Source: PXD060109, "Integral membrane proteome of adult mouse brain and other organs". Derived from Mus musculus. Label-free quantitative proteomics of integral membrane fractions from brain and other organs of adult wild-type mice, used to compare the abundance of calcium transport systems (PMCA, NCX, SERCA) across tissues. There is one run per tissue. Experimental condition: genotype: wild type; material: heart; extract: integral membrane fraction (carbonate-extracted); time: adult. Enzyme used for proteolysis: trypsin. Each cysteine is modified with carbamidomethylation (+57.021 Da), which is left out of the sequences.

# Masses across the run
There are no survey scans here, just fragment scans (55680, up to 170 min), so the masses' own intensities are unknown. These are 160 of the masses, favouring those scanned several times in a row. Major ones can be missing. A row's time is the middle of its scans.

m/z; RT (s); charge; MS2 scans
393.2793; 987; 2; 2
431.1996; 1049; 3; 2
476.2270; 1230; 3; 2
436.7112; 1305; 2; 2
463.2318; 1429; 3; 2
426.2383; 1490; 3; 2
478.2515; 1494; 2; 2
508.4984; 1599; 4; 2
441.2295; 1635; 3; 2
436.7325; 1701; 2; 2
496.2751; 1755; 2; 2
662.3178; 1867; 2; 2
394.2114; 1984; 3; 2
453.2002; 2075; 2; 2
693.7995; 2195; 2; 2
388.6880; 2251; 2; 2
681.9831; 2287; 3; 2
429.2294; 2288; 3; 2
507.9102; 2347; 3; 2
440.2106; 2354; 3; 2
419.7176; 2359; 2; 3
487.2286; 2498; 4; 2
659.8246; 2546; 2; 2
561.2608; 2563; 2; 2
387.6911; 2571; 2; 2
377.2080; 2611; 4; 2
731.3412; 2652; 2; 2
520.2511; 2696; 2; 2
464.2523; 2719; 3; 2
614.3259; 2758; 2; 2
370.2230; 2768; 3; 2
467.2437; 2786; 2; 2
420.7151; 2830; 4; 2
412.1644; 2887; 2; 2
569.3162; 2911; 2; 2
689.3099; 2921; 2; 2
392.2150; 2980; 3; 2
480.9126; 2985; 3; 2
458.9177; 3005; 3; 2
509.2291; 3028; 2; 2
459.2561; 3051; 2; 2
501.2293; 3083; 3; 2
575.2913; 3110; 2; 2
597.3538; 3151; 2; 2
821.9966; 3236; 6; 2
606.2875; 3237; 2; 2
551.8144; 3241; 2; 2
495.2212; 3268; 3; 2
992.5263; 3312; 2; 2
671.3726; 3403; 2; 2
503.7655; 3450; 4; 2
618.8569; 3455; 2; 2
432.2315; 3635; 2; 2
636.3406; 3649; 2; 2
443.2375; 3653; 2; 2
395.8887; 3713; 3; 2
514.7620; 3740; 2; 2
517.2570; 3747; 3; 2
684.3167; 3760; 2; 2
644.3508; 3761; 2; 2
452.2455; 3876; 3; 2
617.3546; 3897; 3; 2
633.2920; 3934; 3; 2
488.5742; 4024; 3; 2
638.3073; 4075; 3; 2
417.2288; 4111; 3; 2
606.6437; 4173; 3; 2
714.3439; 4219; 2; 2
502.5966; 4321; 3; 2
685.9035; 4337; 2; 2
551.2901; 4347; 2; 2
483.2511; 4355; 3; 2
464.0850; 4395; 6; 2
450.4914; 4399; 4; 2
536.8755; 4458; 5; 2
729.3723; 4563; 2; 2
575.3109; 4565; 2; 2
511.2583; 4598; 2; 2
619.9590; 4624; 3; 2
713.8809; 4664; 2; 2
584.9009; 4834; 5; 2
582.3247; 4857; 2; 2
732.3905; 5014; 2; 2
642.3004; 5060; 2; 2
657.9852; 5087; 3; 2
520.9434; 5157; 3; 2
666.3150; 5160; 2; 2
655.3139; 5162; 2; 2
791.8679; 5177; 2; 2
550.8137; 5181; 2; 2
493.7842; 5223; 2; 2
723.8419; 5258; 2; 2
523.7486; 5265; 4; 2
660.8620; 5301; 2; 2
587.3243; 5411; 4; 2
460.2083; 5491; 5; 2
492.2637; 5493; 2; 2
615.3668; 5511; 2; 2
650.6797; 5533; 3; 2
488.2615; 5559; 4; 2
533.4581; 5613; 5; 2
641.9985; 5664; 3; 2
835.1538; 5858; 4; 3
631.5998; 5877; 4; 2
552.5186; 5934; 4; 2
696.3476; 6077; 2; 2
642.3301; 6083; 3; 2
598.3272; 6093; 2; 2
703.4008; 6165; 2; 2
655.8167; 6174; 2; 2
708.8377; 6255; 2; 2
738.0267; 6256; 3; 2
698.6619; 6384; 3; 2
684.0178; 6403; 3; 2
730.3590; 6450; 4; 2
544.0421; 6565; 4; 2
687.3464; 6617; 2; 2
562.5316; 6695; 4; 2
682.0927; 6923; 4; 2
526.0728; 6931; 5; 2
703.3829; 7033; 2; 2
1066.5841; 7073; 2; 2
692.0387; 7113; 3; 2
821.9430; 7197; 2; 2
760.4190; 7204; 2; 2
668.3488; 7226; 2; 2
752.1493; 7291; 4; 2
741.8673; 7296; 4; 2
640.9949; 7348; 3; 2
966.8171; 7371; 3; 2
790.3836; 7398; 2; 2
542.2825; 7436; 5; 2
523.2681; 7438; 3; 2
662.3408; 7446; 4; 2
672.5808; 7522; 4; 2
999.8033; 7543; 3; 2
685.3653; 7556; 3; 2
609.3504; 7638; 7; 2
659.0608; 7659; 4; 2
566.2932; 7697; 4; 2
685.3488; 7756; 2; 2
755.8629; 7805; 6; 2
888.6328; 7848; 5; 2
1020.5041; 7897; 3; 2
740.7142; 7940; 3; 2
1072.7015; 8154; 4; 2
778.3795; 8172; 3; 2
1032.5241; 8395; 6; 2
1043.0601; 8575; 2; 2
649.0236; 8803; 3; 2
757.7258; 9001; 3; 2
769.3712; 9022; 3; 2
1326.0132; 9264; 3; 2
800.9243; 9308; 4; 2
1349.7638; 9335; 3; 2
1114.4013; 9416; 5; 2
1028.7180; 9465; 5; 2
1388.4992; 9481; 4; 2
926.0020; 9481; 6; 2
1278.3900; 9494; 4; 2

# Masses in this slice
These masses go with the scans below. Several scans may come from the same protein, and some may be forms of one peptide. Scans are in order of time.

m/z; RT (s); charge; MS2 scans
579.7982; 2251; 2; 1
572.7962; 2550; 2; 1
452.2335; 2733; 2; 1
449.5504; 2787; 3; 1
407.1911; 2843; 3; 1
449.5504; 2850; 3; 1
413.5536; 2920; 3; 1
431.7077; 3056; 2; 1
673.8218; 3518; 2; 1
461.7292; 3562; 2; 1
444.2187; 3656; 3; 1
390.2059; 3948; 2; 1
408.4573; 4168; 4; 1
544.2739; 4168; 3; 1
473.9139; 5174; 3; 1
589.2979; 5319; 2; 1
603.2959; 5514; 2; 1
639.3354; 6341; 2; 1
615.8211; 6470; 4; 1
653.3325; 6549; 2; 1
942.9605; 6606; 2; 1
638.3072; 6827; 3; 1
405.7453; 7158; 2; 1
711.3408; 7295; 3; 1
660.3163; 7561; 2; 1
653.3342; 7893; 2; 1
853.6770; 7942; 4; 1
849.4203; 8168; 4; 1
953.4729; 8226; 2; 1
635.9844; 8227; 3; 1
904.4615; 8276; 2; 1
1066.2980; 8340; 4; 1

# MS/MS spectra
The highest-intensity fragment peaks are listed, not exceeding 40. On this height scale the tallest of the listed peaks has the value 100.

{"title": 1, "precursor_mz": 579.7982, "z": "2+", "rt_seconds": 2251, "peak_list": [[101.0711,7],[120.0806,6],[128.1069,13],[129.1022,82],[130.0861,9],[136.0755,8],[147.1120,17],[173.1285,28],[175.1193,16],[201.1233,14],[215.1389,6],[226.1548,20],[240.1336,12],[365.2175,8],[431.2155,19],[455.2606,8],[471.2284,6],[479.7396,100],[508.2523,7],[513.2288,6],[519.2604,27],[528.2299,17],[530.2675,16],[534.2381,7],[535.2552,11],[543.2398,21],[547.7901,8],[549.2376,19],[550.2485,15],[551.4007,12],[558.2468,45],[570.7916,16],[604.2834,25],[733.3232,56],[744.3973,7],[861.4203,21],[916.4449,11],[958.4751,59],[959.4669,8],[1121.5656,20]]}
Annotated peaks: 604.2834 y4; 733.3232 y5 +E; 861.4203 y6 +K; 431.2155 y6^2+; 958.4751 y7 +P; 479.7396 y7^2+; 530.2675 y8^2+ +T; 201.1233 b2 +VT; 471.2284 y7-NH3^2+; 173.1285 a2; 570.7916 parent-H2O^2+; 226.1548 int(PK); 101.0711 imm(Q)
Candidate peptides:
  VTPKEWRDQ	0.90
Protein: Cytochrome c oxidase subunit 7B, mitochondrial (Cox7b, P56393)

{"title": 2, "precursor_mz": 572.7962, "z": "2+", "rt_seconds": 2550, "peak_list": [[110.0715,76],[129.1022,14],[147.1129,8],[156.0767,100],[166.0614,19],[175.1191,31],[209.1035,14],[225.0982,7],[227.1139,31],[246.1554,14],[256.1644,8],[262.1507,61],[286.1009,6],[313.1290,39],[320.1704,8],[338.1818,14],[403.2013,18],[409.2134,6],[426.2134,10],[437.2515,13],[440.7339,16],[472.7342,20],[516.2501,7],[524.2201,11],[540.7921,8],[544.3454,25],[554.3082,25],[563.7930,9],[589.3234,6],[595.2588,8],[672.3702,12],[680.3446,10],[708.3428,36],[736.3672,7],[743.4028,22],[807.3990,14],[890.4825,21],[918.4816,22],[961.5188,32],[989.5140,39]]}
Annotated peaks: 175.1191 y1 +R; 262.1507 y2 +S; 589.3234 y5 +VID; 736.3672 y6 +M[Oxidation]; 807.3990 y7 +A; 472.7342 y8^2+ +H; 516.2501 y9^2+ +S; 338.1818 b3 +LSH; 409.2134 b4 +A; 672.3702 y6-CH4SO; 743.4028 y7-CH4SO; 440.7339 y8-CH4SO^2+; 320.1704 b3-H2O; 540.7921 parent-CH4SO^2+; 563.7930 parent-H2O^2+; 110.0715 imm(H)
Candidate peptides:
  LSHAM[Oxidation]VIDSR	0.90
Protein: Sorting and assembly machinery component 50 homolog (Samm50, Q8BGH2)

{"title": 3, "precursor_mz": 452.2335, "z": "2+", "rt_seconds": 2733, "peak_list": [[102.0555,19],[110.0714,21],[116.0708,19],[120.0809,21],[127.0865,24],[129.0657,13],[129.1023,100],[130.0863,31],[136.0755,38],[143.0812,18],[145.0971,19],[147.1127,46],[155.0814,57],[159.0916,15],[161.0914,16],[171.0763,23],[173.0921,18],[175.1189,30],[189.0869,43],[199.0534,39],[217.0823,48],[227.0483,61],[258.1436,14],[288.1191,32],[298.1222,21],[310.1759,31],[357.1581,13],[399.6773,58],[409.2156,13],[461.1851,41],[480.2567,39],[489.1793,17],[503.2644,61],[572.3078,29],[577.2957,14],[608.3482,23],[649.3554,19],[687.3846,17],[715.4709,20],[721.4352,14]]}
Annotated peaks: 147.1127 y1 +K; 503.2644 y4 +PMQ; 687.3846 y6 +AL; 217.0823 b2 +TD; 288.1191 b3 +A; 129.1023 y1-H2O; 130.0863 y1-NH3; 258.1436 y2-NH3; 189.0869 a2; 357.1581 int(PMQ)
Candidate peptides:
  TDALPMQK	0.98
Protein: Metalloendopeptidase OMA1, mitochondrial (Oma1, Q9D8H7)

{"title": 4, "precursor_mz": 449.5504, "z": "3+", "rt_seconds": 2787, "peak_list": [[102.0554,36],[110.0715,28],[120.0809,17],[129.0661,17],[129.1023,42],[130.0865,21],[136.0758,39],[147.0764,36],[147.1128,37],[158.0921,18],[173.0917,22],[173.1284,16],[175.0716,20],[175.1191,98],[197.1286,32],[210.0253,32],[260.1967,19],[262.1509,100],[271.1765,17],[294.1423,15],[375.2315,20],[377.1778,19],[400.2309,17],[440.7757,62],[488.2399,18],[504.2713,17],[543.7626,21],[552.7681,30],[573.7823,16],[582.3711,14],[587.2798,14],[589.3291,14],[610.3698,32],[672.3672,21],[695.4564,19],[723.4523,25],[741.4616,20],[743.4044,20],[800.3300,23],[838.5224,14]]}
Annotated peaks: 175.1191 y1 +R; 262.1509 y2 +S; 377.1778 y3 +D; 589.3291 y5 +VI; 175.0716 b2 +SS; 158.0921 y1-NH3; 672.3672 y6-CH4SO; 743.4044 y7-CH4SO; 147.0764 a2; 110.0715 imm(H)
Candidate peptides:
  SSLS[Formyl]HAM[Oxidation]VIDSR	0.25
  [Formyl]-SSLSHAM[Oxidation]VIDSR	0.10
The doubt is over which residue is modified.
Protein: Sorting and assembly machinery component 50 homolog (Samm50, Q8BGH2), if the peptide is right

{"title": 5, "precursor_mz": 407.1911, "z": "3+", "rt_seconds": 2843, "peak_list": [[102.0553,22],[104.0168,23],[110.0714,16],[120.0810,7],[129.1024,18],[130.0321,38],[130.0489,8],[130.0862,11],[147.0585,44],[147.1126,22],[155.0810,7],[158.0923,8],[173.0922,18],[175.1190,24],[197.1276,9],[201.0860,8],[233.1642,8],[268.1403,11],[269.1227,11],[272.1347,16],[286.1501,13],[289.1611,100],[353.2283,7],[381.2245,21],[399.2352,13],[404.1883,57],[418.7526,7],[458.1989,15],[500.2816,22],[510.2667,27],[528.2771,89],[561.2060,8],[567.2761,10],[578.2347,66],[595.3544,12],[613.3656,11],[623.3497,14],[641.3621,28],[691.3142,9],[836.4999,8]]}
Annotated peaks: 147.1126 y1 +K; 567.2761 y5; 201.0860 b2 +AE; 129.1024 y1-H2O; 130.0862 y1-NH3; 173.0922 a2; 102.0553 imm(E); 110.0714 imm(H); 120.0810 imm(F)
Candidate peptides:
  AEIDSHSFGEK	0.90
Protein: BCL2/adenovirus E1B 19 kDa protein-interacting protein 3 (Bnip3, O55003)

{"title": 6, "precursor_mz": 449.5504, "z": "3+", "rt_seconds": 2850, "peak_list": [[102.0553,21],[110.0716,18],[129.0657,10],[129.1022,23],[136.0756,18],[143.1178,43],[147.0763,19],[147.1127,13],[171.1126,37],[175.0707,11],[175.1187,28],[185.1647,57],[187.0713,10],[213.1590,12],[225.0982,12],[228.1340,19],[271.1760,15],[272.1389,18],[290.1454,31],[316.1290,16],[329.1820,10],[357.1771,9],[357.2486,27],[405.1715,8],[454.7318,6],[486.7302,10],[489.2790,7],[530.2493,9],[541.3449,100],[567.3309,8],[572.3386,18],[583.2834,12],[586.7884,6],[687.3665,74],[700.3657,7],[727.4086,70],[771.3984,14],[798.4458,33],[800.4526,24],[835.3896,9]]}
Annotated peaks: 175.1187 y1 +R; 290.1454 y2 +S[Formyl]; 405.1715 y3 +D; 835.3896 y7; 486.7302 y8^2+ +H; 530.2493 y9^2+ +S; 586.7884 y10^2+ +L; 175.0707 b2 +SS; 583.2834 b6; 771.3984 y7-CH4SO; 454.7318 y8-CH4SO^2+; 357.1771 b4-H2O; 147.0763 a2; 110.0716 imm(H)
Candidate peptides:
  SSLSHAM[Oxidation]VIDS[Formyl]R	0.90
Protein: Sorting and assembly machinery component 50 homolog (Samm50, Q8BGH2)

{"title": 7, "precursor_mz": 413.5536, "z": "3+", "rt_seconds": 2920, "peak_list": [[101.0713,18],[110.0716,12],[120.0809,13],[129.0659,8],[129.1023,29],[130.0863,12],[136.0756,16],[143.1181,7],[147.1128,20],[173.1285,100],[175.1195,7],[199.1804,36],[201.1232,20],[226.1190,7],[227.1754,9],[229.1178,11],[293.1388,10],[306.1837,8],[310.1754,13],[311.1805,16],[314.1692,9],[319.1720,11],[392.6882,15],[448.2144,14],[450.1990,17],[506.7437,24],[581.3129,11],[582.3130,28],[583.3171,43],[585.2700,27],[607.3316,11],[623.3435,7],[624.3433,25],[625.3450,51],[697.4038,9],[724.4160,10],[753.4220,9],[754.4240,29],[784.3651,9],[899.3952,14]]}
Annotated peaks: 175.1195 y1 +R; 319.1720 y3 +SG; 448.2144 y4 +E; 585.2700 y5 +H; 293.1388 y5^2+; 784.3651 y7 +AQ; 392.6882 y7^2+; 899.3952 y8 +D; 450.1990 y8^2+; 506.7437 y9^2+ +L; 227.1754 b2 +IL; 199.1804 a2; 101.0713 imm(Q); 110.0716 imm(H)
Candidate peptides:
  ILLDAQHESGR	0.99
Protein: BCL2/adenovirus E1B 19 kDa protein-interacting protein 3 (Bnip3, O55003)

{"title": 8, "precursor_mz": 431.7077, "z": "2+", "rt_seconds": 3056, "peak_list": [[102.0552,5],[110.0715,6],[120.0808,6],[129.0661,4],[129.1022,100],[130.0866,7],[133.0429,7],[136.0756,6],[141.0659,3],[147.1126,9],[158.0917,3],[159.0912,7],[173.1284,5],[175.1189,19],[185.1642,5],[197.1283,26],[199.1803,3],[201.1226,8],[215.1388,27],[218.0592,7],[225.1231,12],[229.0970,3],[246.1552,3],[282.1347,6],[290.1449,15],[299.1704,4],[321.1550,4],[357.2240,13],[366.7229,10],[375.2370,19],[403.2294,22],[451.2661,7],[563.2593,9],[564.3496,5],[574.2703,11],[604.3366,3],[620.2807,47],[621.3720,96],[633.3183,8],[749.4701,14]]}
Annotated peaks: 175.1189 y1 +R; 290.1449 y2 +S[Formyl]; 403.2294 y3 +L; 563.2593 y4 +C; 282.1347 y4^2+; 620.2807 y5 +G; 158.0917 y1-NH3; 225.1231 b2-H2O; 102.0552 a1; 215.1388 a2; 133.0429 imm(C(cam))
Candidate peptides:
  ELGCLS[Formyl]R	0.90
Protein: Sorting and assembly machinery component 50 homolog (Samm50, Q8BGH2)

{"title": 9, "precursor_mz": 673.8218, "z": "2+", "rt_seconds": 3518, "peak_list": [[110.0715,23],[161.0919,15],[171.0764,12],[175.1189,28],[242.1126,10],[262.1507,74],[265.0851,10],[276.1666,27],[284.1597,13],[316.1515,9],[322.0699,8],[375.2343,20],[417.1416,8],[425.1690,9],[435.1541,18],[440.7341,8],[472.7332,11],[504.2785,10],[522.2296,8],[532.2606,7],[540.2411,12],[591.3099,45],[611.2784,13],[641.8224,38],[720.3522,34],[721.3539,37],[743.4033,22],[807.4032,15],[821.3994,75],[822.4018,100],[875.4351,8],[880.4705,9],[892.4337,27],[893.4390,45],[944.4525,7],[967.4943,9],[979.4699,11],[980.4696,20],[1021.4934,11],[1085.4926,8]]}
Annotated peaks: 175.1189 y1 +R; 262.1507 y2 +S; 807.4032 y7; 944.4525 y8 +H; 472.7332 y8^2+; 316.1515 b3 +[Formyl]-SSL; 540.2411 b5 +SH; 611.2784 b6 +A; 1085.4926 b10; 743.4033 y7-CH4SO; 440.7341 y8-CH4SO^2+; 967.4943 y9-CH4SO; 522.2296 b5-H2O; 1021.4934 b10-CH4SO; 641.8224 parent-CH4SO^2+; 110.0715 imm(H)
Candidate peptides:
  [Formyl]-SSLSHAM[Oxidation]VIDSR	0.30
  S[Formyl]SLSHAM[Oxidation]VIDSR	0.25
  SS[Formyl]LSHAM[Oxidation]VIDSR	0.25
The doubt is over which residue is modified.
Protein: Sorting and assembly machinery component 50 homolog (Samm50, Q8BGH2)

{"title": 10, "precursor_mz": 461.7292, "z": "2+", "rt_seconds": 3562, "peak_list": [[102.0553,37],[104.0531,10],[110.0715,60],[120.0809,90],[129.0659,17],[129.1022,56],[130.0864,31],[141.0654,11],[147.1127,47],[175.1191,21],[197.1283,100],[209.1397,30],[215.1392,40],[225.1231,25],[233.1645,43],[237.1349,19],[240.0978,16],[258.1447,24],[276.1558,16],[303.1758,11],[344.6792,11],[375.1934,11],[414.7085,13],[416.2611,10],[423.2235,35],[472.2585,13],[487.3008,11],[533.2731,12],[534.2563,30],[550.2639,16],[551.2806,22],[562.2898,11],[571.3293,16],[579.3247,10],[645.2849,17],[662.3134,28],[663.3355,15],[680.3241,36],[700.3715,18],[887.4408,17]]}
Annotated peaks: 147.1127 y1 +K; 276.1558 y2 +T[Formyl]; 423.2235 y3 +F; 551.2806 y4 +Q; 680.3241 y5 +E; 129.1022 y1-H2O; 130.0864 y1-NH3; 258.1447 y2-H2O; 533.2731 y4-H2O; 534.2563 y4-NH3; 662.3134 y5-H2O; 225.1231 b2-H2O; 102.0553 a1; 215.1392 a2; 120.0809 imm(F)
Candidate peptides:
  ELEQFT[Formyl]K	0.90
Protein: NADH dehydrogenase [ubiquinone] 1 beta subcomplex subunit 10 (Ndufb10, Q9DCS9)

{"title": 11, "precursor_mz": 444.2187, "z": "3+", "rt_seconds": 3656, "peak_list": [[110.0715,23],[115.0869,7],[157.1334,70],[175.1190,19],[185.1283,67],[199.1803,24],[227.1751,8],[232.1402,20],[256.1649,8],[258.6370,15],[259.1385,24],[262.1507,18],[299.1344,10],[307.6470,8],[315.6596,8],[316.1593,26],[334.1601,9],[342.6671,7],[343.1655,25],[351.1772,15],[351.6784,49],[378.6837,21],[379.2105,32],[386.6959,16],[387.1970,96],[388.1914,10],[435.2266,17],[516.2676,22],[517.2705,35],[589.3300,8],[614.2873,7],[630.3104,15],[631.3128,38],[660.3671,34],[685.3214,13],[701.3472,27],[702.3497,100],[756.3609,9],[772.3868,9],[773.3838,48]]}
Annotated peaks: no assignments
Candidate peptides: unassigned

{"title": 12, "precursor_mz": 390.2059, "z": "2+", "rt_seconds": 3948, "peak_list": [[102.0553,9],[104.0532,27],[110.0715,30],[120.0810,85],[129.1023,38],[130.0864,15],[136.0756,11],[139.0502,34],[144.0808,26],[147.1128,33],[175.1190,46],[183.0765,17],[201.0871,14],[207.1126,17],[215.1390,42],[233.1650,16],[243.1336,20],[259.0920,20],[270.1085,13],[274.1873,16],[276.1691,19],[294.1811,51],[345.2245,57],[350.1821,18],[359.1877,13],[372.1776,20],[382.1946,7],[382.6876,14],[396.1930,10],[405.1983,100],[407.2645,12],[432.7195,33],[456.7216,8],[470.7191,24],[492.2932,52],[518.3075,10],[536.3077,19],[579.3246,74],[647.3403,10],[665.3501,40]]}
Annotated peaks: 175.1190 y1 +R; 274.1873 y2 +V; 345.2245 y3 +A; 492.2932 y4 +F; 579.3246 y5 +S; 201.0871 b2 +[Formyl]-TA; 183.0765 b2-H2O; 270.1085 b3-H2O; 102.0553 a1; 120.0810 imm(F)
Candidate peptides:
  [Formyl]-TASFAVR	0.75
  T[Formyl]ASFAVR	0.10
The doubt is over which residue is modified.
Protein: Sorting and assembly machinery component 50 homolog (Samm50, Q8BGH2)

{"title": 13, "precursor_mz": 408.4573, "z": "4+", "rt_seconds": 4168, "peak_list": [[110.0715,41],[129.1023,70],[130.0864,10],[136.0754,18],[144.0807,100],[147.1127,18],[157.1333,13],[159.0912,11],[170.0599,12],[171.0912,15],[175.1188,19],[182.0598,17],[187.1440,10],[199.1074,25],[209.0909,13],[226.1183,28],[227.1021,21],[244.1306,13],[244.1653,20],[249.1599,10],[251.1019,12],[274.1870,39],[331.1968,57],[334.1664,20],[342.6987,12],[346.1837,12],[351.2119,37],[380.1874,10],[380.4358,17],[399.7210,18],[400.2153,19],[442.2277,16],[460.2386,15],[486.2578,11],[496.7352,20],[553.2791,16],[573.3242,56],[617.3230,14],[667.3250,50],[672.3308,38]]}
Annotated peaks: 175.1188 y1 +R; 346.1837 y3 +GN; 667.3250 y6 +PSH; 334.1664 y6^2+; 496.7352 y9^2+ +STH; 553.2791 y10^2+ +L; 380.1874 y13^4+ +PEW; 110.0715 imm(H); 159.0912 imm(W); 380.4358 y13^4+ isotope
Candidate peptides:
  LPEWLSTHPSHGNR	0.90
Protein: Metalloendopeptidase OMA1, mitochondrial (Oma1, Q9D8H7)

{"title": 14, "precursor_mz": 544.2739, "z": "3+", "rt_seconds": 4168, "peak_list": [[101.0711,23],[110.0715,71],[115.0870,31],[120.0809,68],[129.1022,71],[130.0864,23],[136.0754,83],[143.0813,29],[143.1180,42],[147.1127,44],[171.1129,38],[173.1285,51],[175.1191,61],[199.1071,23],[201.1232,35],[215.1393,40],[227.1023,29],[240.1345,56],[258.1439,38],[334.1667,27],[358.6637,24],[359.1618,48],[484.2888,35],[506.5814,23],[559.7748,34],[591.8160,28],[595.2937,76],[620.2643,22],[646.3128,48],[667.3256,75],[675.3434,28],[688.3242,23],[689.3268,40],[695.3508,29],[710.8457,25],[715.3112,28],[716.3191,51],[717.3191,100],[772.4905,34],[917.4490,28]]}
The same neutral mass as scan 13, at another charge and at about the same time. Shared peaks include that scan's y1, y6 and y6^2+.
Annotated peaks: 175.1191 y1 +R; 667.3256 y6; 334.1667 y6^2+; 646.3128 y11^2+; 710.8457 y12^2+ +E; 506.5814 y13^3+ +P; 110.0715 imm(H)
Candidate peptides:
  LPEWLSTHPSHGNR	0.90
Protein: Metalloendopeptidase OMA1, mitochondrial (Oma1, Q9D8H7)

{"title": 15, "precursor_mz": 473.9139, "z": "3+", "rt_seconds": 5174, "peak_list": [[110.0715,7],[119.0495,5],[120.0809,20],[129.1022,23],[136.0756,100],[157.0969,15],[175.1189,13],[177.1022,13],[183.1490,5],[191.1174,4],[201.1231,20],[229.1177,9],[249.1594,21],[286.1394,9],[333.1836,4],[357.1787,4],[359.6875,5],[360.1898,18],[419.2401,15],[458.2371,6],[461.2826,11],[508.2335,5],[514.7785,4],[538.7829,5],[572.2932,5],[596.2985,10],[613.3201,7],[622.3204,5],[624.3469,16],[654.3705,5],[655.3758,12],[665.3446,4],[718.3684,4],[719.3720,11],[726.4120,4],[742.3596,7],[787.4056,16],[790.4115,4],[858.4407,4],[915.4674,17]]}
Annotated peaks: 461.2826 y4; 624.3469 y5 +Y; 787.4056 y6 +Y; 858.4407 y7 +A; 915.4674 y8 +G; 458.2371 y8^2+; 514.7785 y9^2+ +L; 572.2932 y10^2+ +D; 129.1022 y1-H2O; 249.1594 a2; 201.1231 int(LD-CO); 229.1177 int(LD); 286.1394 int(DLG); 357.1787 int(DLGA); 136.0756 imm(Y)
Candidate peptides:
  YLDLGAYYSARK	0.99
Protein: NADH dehydrogenase [ubiquinone] 1 beta subcomplex subunit 10 (Ndufb10, Q9DCS9)

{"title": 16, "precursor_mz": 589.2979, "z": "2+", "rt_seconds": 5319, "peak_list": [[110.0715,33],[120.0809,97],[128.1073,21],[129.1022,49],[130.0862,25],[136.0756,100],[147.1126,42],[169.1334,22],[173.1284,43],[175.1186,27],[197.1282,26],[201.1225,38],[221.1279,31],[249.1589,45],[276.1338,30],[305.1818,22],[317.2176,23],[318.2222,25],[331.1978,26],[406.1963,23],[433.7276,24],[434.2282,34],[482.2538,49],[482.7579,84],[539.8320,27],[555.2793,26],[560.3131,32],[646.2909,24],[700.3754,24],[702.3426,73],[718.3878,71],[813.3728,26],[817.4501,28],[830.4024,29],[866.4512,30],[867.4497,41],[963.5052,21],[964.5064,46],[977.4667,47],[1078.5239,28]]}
Annotated peaks: 147.1126 y1 +K; 305.1818 y3 +GT; 555.2793 y5 +SY; 702.3426 y6 +F; 830.4024 y7 +Q; 977.4667 y8 +F; 1078.5239 y9 +T; 201.1225 b2 +VT; 129.1022 y1-H2O; 130.0862 y1-NH3; 813.3728 y7-NH3; 173.1284 a2; 120.0809 imm(F); 136.0756 imm(Y)
Candidate peptides:
  VTFQFSYGTK	0.99
Protein: Sorting and assembly machinery component 50 homolog (Samm50, Q8BGH2)

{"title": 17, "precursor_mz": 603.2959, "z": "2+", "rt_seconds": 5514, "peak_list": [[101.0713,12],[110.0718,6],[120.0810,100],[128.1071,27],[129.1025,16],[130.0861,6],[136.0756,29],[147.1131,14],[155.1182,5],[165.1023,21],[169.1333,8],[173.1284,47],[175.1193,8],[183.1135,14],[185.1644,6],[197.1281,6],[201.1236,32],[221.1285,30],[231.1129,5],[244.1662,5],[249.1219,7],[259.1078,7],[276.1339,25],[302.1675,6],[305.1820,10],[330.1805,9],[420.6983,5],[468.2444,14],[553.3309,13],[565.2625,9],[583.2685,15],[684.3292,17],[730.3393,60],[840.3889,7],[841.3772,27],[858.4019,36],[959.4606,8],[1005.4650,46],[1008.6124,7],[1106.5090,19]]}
Relative to scan 16, this peptide measures about 28.00 Da heavier. Shared peaks include that scan's b2, y1 and y3. Moved by the same mass: that scan's y5 to 583.2685, y6 to 730.3393, y7 to 858.4019, y8 to 1005.4650, y9 to 1106.5090.
Annotated peaks: 147.1131 y1 +K; 305.1820 y3 +GT; 468.2444 y4 +Y; 583.2685 y5 +S[Formyl]; 730.3393 y6 +F; 858.4019 y7 +Q; 1005.4650 y8 +F; 1106.5090 y9 +T; 201.1236 b2 +VT; 129.1025 y1-H2O; 130.0861 y1-NH3; 565.2625 y5-H2O; 840.3889 y7-H2O; 841.3772 y7-NH3; 420.6983 y7-H2O^2+; 183.1135 b2-H2O; 330.1805 b3-H2O; 173.1284 a2; 221.1285 int(TF-CO); 231.1129 int(TF-H2O); 249.1219 int(TF); 276.1339 int(FQ); 101.0713 imm(Q); 120.0810 imm(F); 136.0756 imm(Y)
Candidate peptides:
  VTFQFS[Formyl]YGTK	0.90
Protein: Sorting and assembly machinery component 50 homolog (Samm50, Q8BGH2)

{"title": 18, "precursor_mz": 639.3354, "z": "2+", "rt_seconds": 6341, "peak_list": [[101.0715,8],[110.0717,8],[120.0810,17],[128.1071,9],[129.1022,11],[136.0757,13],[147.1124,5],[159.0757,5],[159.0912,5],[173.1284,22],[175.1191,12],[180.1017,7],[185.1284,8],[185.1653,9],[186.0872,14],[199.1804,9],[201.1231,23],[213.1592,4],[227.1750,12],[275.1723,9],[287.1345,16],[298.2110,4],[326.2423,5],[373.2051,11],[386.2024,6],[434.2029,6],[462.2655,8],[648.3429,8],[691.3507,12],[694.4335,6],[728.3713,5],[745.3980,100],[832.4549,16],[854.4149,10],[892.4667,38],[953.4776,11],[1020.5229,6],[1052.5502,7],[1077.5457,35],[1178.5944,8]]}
Annotated peaks: 175.1191 y1 +R; 462.2655 y4 +SSL; 648.3429 y5 +W; 745.3980 y6 +P; 373.2051 y6^2+; 892.4667 y7 +F; 1020.5229 y8 +Q; 1077.5457 y9 +G; 1178.5944 y10 +T; 201.1231 b2 +VT; 386.2024 b4 +GQ; 728.3713 y6-NH3; 173.1284 a2; 159.0757 int(TG); 186.0872 int(GQ); 287.1345 int(TGQ); 434.2029 int(TGQF); 101.0715 imm(Q); 120.0810 imm(F); 159.0912 imm(W)
Candidate peptides:
  VTGQFPWSSLR	0.99
Protein: Sorting and assembly machinery component 50 homolog (Samm50, Q8BGH2)

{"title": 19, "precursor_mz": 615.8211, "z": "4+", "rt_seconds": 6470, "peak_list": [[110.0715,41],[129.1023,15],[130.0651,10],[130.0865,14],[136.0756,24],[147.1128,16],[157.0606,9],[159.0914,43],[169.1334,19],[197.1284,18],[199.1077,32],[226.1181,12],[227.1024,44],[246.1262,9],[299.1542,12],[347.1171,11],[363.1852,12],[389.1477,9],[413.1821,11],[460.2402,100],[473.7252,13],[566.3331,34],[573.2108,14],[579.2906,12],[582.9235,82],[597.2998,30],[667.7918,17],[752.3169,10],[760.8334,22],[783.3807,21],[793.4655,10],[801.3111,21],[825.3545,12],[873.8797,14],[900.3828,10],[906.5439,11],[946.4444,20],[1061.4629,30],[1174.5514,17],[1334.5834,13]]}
Annotated peaks: no assignments
Candidate peptides: unidentified

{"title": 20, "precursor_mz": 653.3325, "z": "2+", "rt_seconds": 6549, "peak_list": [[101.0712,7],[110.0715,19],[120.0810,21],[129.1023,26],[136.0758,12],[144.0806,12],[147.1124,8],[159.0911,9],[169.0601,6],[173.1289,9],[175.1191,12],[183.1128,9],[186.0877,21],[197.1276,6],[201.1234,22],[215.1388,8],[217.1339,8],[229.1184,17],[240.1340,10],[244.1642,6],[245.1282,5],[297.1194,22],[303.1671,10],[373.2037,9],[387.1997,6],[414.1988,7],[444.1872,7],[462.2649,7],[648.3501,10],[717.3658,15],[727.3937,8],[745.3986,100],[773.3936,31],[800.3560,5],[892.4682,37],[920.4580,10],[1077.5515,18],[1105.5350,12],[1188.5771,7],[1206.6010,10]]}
Relative to scan 18, the neutral mass is about 27.99 Da heavier. The peaks in common include scan 18's y1, y4, y5, y6, y6^2+, y7 and y9. Moved by the same mass: scan 18's b2 to 229.1184, b4 to 414.1988, y10 to 1206.6010.
Annotated peaks: 175.1191 y1 +R; 462.2649 y4 +SSL; 648.3501 y5 +W; 745.3986 y6 +P; 373.2037 y6^2+; 892.4682 y7 +F; 1077.5515 y9 +GQ; 1206.6010 y10 +T[Formyl]; 229.1184 b2 +VT[Formyl]; 414.1988 b4 +GQ; 727.3937 y6-H2O; 1188.5771 y10-H2O; 201.1234 a2; 186.0877 int(GQ); 217.1339 int(FP-CO); 245.1282 int(FP); 101.0712 imm(Q); 120.0810 imm(F); 159.0911 imm(W)
Candidate peptides:
  VT[Formyl]GQFPWSSLR	0.55
  [Formyl]-VTGQFPWSSLR	0.20
The doubt is over which residue is modified.
Protein: Sorting and assembly machinery component 50 homolog (Samm50, Q8BGH2), if the peptide is right

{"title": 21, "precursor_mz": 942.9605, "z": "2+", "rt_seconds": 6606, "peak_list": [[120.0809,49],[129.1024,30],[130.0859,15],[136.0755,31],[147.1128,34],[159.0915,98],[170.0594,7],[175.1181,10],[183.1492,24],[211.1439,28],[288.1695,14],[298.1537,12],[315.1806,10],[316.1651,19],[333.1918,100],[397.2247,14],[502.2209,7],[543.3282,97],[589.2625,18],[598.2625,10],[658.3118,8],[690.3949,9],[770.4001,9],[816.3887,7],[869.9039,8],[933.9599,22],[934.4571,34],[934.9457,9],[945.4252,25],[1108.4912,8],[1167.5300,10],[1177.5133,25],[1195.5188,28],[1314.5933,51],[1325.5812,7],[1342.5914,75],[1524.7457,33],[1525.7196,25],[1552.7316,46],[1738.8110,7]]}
Annotated peaks: 147.1128 y1 +K; 333.1918 y2 +W; 543.3282 y4 +PL; 690.3949 y5 +F; 770.4001 y13^2+; 502.2209 b4; 658.3118 b6 +GV; 816.3887 b8 +SA; 945.4252 b9 +E; 1108.4912 b10 +Y; 1195.5188 b11 +S; 598.2625 b11^2+; 1342.5914 b12 +F; 1552.7316 b14 +PL; 1738.8110 b15 +W; 869.9039 b15^2+; 129.1024 y1-H2O; 130.0859 y1-NH3; 315.1806 y2-H2O; 316.1651 y2-NH3; 1177.5133 b11-H2O; 589.2625 b11-H2O^2+; 1167.5300 a11; 1314.5933 a12; 933.9599 parent-H2O^2+; 934.4571 parent-NH3^2+; 183.1492 int(PL-CO); 211.1439 int(PL); 397.2247 int(PLW); 120.0809 imm(F); 136.0755 imm(Y); 159.0915 imm(W)
Candidate peptides:
  ETDRGVSAEYSFPLWK	0.99
Protein: Sorting and assembly machinery component 50 homolog (Samm50, Q8BGH2)

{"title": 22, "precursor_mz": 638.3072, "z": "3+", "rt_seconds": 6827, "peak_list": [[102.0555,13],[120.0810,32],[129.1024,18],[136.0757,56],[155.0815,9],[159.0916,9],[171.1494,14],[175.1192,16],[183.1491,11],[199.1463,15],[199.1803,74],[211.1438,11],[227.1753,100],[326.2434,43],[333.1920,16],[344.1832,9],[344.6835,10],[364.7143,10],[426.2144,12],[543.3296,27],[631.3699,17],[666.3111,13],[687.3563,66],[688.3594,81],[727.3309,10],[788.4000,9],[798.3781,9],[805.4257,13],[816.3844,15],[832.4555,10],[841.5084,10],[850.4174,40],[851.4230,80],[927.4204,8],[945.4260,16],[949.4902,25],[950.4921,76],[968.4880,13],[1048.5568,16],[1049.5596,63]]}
Annotated peaks: 333.1920 y2 +WK; 543.3296 y4 +PL; 805.4257 y6 +S[Formyl]F; 968.4880 y7 +Y; 816.3844 b8; 945.4260 b9 +E; 129.1024 y1-H2O; 788.4000 y6-NH3; 727.3309 b7-H2O; 798.3781 b8-H2O; 927.4204 b9-H2O; 102.0555 a1; 120.0810 imm(F); 136.0757 imm(Y); 159.0916 imm(W)
Candidate peptides:
  ETDRGVSAEYS[Formyl]FPLWK	0.40
Protein: Sorting and assembly machinery component 50 homolog (Samm50, Q8BGH2), if the peptide is right

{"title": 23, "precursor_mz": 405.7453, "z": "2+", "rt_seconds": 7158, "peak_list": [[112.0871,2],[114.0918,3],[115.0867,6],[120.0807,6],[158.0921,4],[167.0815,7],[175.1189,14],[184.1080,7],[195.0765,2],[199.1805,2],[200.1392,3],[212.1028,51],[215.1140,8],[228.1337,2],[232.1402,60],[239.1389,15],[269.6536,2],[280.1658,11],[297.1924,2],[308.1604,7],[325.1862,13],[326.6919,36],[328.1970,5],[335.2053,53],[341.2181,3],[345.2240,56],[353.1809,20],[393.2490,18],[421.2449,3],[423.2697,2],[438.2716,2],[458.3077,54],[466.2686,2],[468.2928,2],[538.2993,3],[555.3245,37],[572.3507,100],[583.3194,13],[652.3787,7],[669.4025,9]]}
Annotated peaks: 175.1189 y1 +R; 232.1402 y2 +G; 345.2240 y3 +L; 458.3077 y4 +L; 572.3507 y5 +N; 669.4025 y6 +P; 335.2053 y6^2+; 239.1389 b2 +[Formyl]-LP; 353.1809 b3 +N; 466.2686 b4 +L; 158.0921 y1-NH3; 215.1140 y2-NH3; 328.1970 y3-NH3; 555.3245 y5-NH3; 652.3787 y6-NH3; 326.6919 y6-NH3^2+; 114.0918 a1; 325.1862 a3; 438.2716 a4; 184.1080 int(PN-CO); 200.1392 int(NL-CO); 212.1028 int(PN); 228.1337 int(NL); 341.2181 int(NLL); 112.0871 imm(R-NH3)
Candidate peptides:
  [Formyl]-LPNLLGR	0.90
Protein: Sorting and assembly machinery component 50 homolog (Samm50, Q8BGH2)

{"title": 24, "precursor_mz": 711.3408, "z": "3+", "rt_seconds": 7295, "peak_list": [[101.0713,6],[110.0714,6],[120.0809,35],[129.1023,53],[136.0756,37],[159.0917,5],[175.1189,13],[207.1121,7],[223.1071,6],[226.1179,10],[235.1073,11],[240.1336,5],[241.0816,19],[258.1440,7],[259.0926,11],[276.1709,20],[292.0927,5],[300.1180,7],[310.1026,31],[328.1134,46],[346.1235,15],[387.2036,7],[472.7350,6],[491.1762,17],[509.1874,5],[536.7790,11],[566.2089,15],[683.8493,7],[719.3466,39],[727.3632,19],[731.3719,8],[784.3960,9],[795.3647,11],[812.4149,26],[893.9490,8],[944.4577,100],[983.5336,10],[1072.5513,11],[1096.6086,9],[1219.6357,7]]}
Annotated peaks: 175.1189 y1 +R; 226.1179 y3^2+ +FE; 719.3466 y6 +PGN; 944.4577 y8 +PQ; 472.7350 y8^2+; 1072.5513 y9 +K; 536.7790 y9^2+; 683.8493 y11^2+ +FF; 727.3632 y12^2+ +S; 812.4149 y14^2+ +GL; 893.9490 y15^2+ +Y; 259.0926 b2 +[Formyl]-ET; 346.1235 b3 +S; 509.1874 b4 +Y; 566.2089 b5 +G; 241.0816 b2-H2O; 328.1134 b3-H2O; 491.1762 b4-H2O; 207.1121 int(SF-CO); 235.1073 int(SF); 240.1336 int(GLS-H2O); 258.1440 int(GLS); 276.1709 int(FK); 101.0713 imm(Q); 120.0809 imm(F); 136.0756 imm(Y)
Candidate peptides:
  [Formyl]-ETSYGLSFFKPQPGNFER	0.85
  ET[Formyl]SYGLSFFKPQPGNFER	0.05
The doubt is over which residue is modified.
Protein: Sorting and assembly machinery component 50 homolog (Samm50, Q8BGH2)

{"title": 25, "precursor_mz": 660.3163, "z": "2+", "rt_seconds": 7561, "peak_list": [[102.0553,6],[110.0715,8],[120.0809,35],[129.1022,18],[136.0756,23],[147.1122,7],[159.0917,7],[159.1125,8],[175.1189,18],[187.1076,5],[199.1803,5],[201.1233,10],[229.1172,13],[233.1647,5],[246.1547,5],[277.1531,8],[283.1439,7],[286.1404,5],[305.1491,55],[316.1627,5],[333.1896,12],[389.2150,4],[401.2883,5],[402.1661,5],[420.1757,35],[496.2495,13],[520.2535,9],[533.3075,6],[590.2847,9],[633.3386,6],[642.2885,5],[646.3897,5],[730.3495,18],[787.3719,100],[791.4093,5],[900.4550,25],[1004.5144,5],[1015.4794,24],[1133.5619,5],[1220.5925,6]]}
Annotated peaks: 175.1189 y1 +R; 246.1547 y2 +A; 333.1896 y3 +S; 496.2495 y4 +Y; 730.3495 y6 +AY; 787.3719 y7 +G; 900.4550 y8 +L; 1015.4794 y9 +D; 305.1491 b2 +[Formyl]-YL; 420.1757 b3 +D; 590.2847 b5 +LG; 316.1627 y3-NH3; 642.2885 y5-NH3; 402.1661 b3-H2O; 277.1531 a2; 201.1233 int(LD-CO); 229.1172 int(LD); 286.1404 int(DLG); 136.0756 imm(Y)
Candidate peptides:
  [Formyl]-YLDLGAYYSAR	0.85
Protein: NADH dehydrogenase [ubiquinone] 1 beta subcomplex subunit 10 (Ndufb10, Q9DCS9)

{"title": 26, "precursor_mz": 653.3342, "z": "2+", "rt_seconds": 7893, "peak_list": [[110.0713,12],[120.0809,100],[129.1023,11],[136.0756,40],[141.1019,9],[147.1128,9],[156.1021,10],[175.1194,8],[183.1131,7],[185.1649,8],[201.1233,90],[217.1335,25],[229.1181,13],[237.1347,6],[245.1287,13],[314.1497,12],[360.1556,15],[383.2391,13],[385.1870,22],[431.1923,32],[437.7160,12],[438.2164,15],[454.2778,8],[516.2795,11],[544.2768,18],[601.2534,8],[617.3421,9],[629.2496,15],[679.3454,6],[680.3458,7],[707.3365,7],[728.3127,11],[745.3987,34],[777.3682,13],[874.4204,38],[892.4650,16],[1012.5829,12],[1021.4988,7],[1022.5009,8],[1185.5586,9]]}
Annotated peaks: 175.1194 y1 +R; 745.3987 y6; 892.4650 y7 +F; 229.1181 b2 +[Formyl]-VT; 438.2164 y7-NH3^2+; 201.1233 a2; 120.0809 imm(F)
Candidate peptides:
  [Formyl]-VTGQFPWSSLR	0.20
  VT[Formyl]GQFPWSSLR	0.10
The doubt is over which residue is modified.
Protein: Sorting and assembly machinery component 50 homolog (Samm50, Q8BGH2), if the peptide is right

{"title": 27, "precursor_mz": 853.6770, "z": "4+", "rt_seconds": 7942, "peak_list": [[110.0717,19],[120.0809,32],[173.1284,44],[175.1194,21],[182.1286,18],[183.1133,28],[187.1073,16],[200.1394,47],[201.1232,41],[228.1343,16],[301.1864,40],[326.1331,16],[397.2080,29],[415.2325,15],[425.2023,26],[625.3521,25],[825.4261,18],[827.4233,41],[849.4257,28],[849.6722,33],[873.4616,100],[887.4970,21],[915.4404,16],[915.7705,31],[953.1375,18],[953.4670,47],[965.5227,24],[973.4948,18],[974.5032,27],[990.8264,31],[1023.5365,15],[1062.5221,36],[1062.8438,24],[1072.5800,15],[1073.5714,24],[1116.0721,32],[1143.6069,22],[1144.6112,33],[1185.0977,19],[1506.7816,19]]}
Annotated peaks: 175.1194 y1 +R; 625.3521 y10^2+; 873.4616 y15^2+; 965.5227 y17^2+ +AL; 1116.0721 y20^2+ +GED; 915.4404 y24^3+; 953.1375 y25^3+ +I; 990.8264 y26^3+ +L; 228.1343 b2 +QV; 326.1331 b3-NH3; 425.2023 b4-NH3; 200.1394 a2; 849.4257 parent-NH3^4+; 397.2080 int(DALP); 110.0717 imm(H); 120.0809 imm(F); 849.6722 parent-NH3^4+ isotope; 915.7705 y24^3+ isotope; 953.4670 y25^3+ isotope
Candidate peptides:
  QVDVLIDTCHGEDALPNGLDVTFEVTELRR	0.90
Protein: Sorting and assembly machinery component 50 homolog (Samm50, Q8BGH2)

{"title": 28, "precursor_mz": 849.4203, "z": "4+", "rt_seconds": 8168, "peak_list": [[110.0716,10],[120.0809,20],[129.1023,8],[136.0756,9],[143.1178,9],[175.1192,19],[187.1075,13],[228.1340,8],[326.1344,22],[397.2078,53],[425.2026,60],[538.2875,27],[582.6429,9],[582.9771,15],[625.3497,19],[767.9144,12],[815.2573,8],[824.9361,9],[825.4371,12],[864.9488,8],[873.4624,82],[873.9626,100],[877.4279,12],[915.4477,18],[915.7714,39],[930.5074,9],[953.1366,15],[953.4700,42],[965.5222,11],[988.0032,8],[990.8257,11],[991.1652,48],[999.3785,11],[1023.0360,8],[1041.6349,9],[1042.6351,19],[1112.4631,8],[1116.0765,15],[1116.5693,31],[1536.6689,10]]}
Relative to scan 27, this peptide measures about 17.03 Da lighter. Shared peaks include scan 27's y1, y10^2+, y15^2+, y17^2+, y20^2+, y25^3+ and y26^3+.
Annotated peaks: 175.1192 y1 +R; 625.3497 y10^2+; 767.9144 y13^2+ +GLD; 824.9361 y14^2+ +N; 873.4624 y15^2+ +P; 582.6429 y15^3+; 965.5222 y17^2+ +AL; 1023.0360 y18^2+ +D; 1116.0765 y20^2+ +GE; 953.1366 y25^3+; 990.8257 y26^3+ +L; 326.1344 b3 +[Gln->pyro-Glu]-QVD; 425.2026 b4 +V; 538.2875 b5 +L; 1536.6689 b14; 864.9488 y15-NH3^2+; 397.2078 a4; 110.0716 imm(H); 120.0809 imm(F); 582.9771 y15^3+ isotope; 825.4371 y14^2+ isotope; 873.9626 y15^2+ isotope; 953.4700 y25^3+ isotope; 1116.5693 y20^2+ isotope
Candidate peptides:
  [Gln->pyro-Glu]-QVDVLIDTCHGEDALPNGLDVTFEVTELRR	0.90
Protein: Sorting and assembly machinery component 50 homolog (Samm50, Q8BGH2)

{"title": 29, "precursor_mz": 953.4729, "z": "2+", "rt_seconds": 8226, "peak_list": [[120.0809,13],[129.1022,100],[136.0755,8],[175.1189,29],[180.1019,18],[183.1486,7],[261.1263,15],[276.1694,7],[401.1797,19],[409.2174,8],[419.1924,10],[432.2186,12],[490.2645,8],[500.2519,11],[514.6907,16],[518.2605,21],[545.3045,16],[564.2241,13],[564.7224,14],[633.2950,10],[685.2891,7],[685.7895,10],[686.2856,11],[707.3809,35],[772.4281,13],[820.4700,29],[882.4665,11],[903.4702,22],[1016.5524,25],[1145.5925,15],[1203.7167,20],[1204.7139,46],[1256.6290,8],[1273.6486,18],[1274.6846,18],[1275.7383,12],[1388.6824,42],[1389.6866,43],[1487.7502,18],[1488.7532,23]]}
Annotated peaks: 175.1189 y1 +R; 432.2186 y3 +QE; 545.3045 y4 +I; 772.4281 y6 +NI; 903.4702 y7 +M; 1016.5524 y8 +I; 1145.5925 y9 +E; 1273.6486 y10 +Q; 1388.6824 y11 +D; 1487.7502 y12 +V; 419.1924 b3 +[Formyl]-DFK; 518.2605 b4 +V; 633.2950 b5 +D; 1256.6290 y10-NH3; 401.1797 b3-H2O; 500.2519 b4-H2O; 490.2645 a4; 120.0809 imm(F); 1389.6866 y11 isotope; 1488.7532 y12 isotope
Candidate peptides:
  [Formyl]-DFKVDQEIMNIIQER	0.60
  DFK[Formyl]VDQEIMNIIQER	0.30
The doubt is over which residue is modified.
Protein: NADH dehydrogenase [ubiquinone] 1 beta subcomplex subunit 10 (Ndufb10, Q9DCS9)

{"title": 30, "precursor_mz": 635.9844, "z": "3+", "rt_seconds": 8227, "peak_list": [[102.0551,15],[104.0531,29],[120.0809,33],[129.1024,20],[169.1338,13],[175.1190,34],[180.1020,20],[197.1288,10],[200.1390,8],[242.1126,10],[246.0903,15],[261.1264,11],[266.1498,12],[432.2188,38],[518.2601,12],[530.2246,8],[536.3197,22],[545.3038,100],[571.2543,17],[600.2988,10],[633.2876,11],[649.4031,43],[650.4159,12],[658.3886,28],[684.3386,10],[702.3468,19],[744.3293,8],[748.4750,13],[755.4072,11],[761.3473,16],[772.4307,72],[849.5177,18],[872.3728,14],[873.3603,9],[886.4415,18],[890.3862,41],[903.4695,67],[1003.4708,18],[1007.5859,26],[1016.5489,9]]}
Annotated peaks: 175.1190 y1 +R; 432.2188 y3 +QE; 545.3038 y4 +I; 658.3886 y5 +I; 772.4307 y6 +N; 903.4695 y7 +M; 1016.5489 y8 +I; 518.2601 b4; 633.2876 b5 +D; 761.3473 b6 +Q; 890.3862 b7 +E; 1003.4708 b8 +I; 755.4072 y6-NH3; 886.4415 y7-NH3; 872.3728 b7-H2O; 873.3603 b7-NH3; 246.0903 int(MN); 102.0551 imm(E); 104.0531 imm(M); 120.0809 imm(F)
Candidate peptides:
  [Formyl]-DFKVDQEIMNIIQER	0.80
Protein: NADH dehydrogenase [ubiquinone] 1 beta subcomplex subunit 10 (Ndufb10, Q9DCS9), if the peptide is right

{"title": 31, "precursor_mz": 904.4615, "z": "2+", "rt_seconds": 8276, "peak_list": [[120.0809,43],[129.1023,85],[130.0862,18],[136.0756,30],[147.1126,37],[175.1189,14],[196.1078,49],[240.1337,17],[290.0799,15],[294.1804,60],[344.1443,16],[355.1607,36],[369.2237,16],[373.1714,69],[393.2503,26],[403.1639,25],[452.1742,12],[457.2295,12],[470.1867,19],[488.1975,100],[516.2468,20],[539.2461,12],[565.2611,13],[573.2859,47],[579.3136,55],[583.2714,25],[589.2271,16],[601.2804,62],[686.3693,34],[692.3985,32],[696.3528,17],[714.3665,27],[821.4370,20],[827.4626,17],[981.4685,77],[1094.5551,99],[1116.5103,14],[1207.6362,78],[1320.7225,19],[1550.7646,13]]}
Annotated peaks: 147.1126 y1 +K; 294.1804 y2 +F; 393.2503 y3 +V; 579.3136 y5 +GE; 692.3985 y6 +I; 821.4370 y7 +E; 981.4685 y8 +C; 1094.5551 y9 +I; 1207.6362 y10 +I; 1320.7225 y11 +I; 1550.7646 y13 +DD; 373.1714 b3 +[Formyl]-TKD; 488.1975 b4 +D; 601.2804 b5 +I; 714.3665 b6 +I; 129.1023 y1-H2O; 130.0862 y1-NH3; 240.1337 b2-H2O; 355.1607 b3-H2O; 470.1867 b4-H2O; 583.2714 b5-H2O; 696.3528 b6-H2O; 573.2859 a5; 686.3693 a6; 290.0799 int(CE); 344.1443 int(DDI); 403.1639 int(ICE); 457.2295 int(DDII); 516.2468 int(IICE); 120.0809 imm(F)
Candidate peptides:
  [Formyl]-TKDDIIICEIGEVFK	0.90
Protein: Sorting and assembly machinery component 50 homolog (Samm50, Q8BGH2)

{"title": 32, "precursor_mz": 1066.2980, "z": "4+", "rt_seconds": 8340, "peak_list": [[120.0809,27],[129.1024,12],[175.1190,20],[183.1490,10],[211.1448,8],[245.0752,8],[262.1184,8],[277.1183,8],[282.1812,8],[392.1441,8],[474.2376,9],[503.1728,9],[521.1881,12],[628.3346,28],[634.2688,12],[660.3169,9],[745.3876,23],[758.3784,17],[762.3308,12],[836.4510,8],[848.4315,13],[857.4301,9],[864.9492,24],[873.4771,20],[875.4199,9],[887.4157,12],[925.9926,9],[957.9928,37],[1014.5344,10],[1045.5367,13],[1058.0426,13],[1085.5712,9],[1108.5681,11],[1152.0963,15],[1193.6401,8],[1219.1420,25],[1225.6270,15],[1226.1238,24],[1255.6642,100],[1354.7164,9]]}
Annotated peaks: 175.1190 y1 +R; 745.3876 y7; 873.4771 y8 +K; 1045.5367 y10 +GD; 1255.6642 y12 +PI; 628.3346 y12^2+; 1354.7164 y13 +V; 836.4510 y16^2+ +GM[Oxidation]L; 864.9492 y17^2+ +G; 957.9928 y18^2+ +W; 1014.5344 y19^2+ +L; 1058.0426 y20^2+ +S; 1108.5681 y21^2+ +T; 1152.0963 y22^2+ +S; 1225.6270 y23^2+ +F; 245.0752 b2 +ED; 392.1441 b3 +F; 521.1881 b4 +E; 634.2688 b5 +L; 762.3308 b6 +Q; 875.4199 b7 +L; 857.4301 b15^2+; 925.9926 y18-CH4SO^2+; 503.1728 b4-H2O; 848.4315 b15-H2O^2+; 183.1490 int(PL-CO); 211.1448 int(PL); 277.1183 int(FE); 282.1812 int(PLA); 120.0809 imm(F); 1226.1238 y23^2+ isotope
Candidate peptides:
  EDFELQLNKPLALDSVFSTSLWGGM[Oxidation]LVPIGDKPSSIADR	0.99
Protein: Sorting and assembly machinery component 50 homolog (Samm50, Q8BGH2)

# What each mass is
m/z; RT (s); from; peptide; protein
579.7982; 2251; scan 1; VTPKEWRDQ; Cox7b
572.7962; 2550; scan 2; LSHAM[Oxidation]VIDSR; Samm50
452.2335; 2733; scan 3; TDALPMQK; Oma1
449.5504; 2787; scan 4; SSLS[Formyl]HAM[Oxidation]VIDSR (only a guess); Samm50, if the peptide is right
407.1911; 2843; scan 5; AEIDSHSFGEK; Bnip3
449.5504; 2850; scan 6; SSLSHAM[Oxidation]VIDS[Formyl]R; Samm50
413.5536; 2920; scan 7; ILLDAQHESGR; Bnip3
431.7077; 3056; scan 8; ELGCLS[Formyl]R; Samm50
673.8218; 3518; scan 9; [Formyl]-SSLSHAM[Oxidation]VIDSR (site uncertain); Samm50
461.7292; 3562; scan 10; ELEQFT[Formyl]K; Ndufb10
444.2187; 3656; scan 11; unknown; -
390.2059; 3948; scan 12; [Formyl]-TASFAVR (site uncertain); Samm50
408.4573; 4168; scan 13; LPEWLSTHPSHGNR; Oma1
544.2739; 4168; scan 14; LPEWLSTHPSHGNR; Oma1
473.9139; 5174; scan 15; YLDLGAYYSARK; Ndufb10
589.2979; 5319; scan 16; VTFQFSYGTK; Samm50
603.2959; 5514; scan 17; VTFQFS[Formyl]YGTK; Samm50
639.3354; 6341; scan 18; VTGQFPWSSLR; Samm50
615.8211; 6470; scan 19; unknown; -
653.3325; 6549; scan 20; VT[Formyl]GQFPWSSLR (uncertain); Samm50, if the peptide is right
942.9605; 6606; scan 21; ETDRGVSAEYSFPLWK; Samm50
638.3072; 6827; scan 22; ETDRGVSAEYS[Formyl]FPLWK (only a guess); Samm50, if the peptide is right
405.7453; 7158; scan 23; [Formyl]-LPNLLGR; Samm50
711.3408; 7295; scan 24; [Formyl]-ETSYGLSFFKPQPGNFER (site uncertain); Samm50
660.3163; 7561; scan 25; [Formyl]-YLDLGAYYSAR; Ndufb10
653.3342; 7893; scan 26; [Formyl]-VTGQFPWSSLR (only a guess); Samm50, if the peptide is right
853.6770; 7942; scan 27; QVDVLIDTCHGEDALPNGLDVTFEVTELRR; Samm50
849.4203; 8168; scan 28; [Gln->pyro-Glu]-QVDVLIDTCHGEDALPNGLDVTFEVTELRR; Samm50
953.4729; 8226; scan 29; [Formyl]-DFKVDQEIMNIIQER (site uncertain); Ndufb10
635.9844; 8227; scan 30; [Formyl]-DFKVDQEIMNIIQER (uncertain); Ndufb10, if the peptide is right
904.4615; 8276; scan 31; [Formyl]-TKDDIIICEIGEVFK; Samm50
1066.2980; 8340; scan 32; EDFELQLNKPLALDSVFSTSLWGGM[Oxidation]LVPIGDKPSSIADR; Samm50

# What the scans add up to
- Scans 2, 6, 8, 9, 12, 16, 17, 18, 21, 23, 24, 27, 28, 31 and 32: 12 peptides of Sorting and assembly machinery component 50 homolog (Samm50, Q8BGH2). These scans cover residues 58-72, 98-127, 149-155, 159-186, 195-221, 234-247, 256-267 and 298-336 of its 469 residues. Scans 4, 20, 22 and 26 may belong here too.
- Scans 3, 13 and 14: 2 peptides of Metalloendopeptidase OMA1, mitochondrial (Oma1, Q9D8H7). These scans cover residues 428-441 and 498-505 of its 521 residues.
- Scans 5 and 7: 2 peptides of BCL2/adenovirus E1B 19 kDa protein-interacting protein 3 (Bnip3, O55003). These scans cover residues 40-50 and 73-83 of its 187 residues.
- Scans 10, 15, 25 and 29: 4 peptides of NADH dehydrogenase [ubiquinone] 1 beta subcomplex subunit 10 (Ndufb10, Q9DCS9). These scans cover residues 95-109, 128-134 and 143-154 of its 176 residues. Scan 30 may belong here too.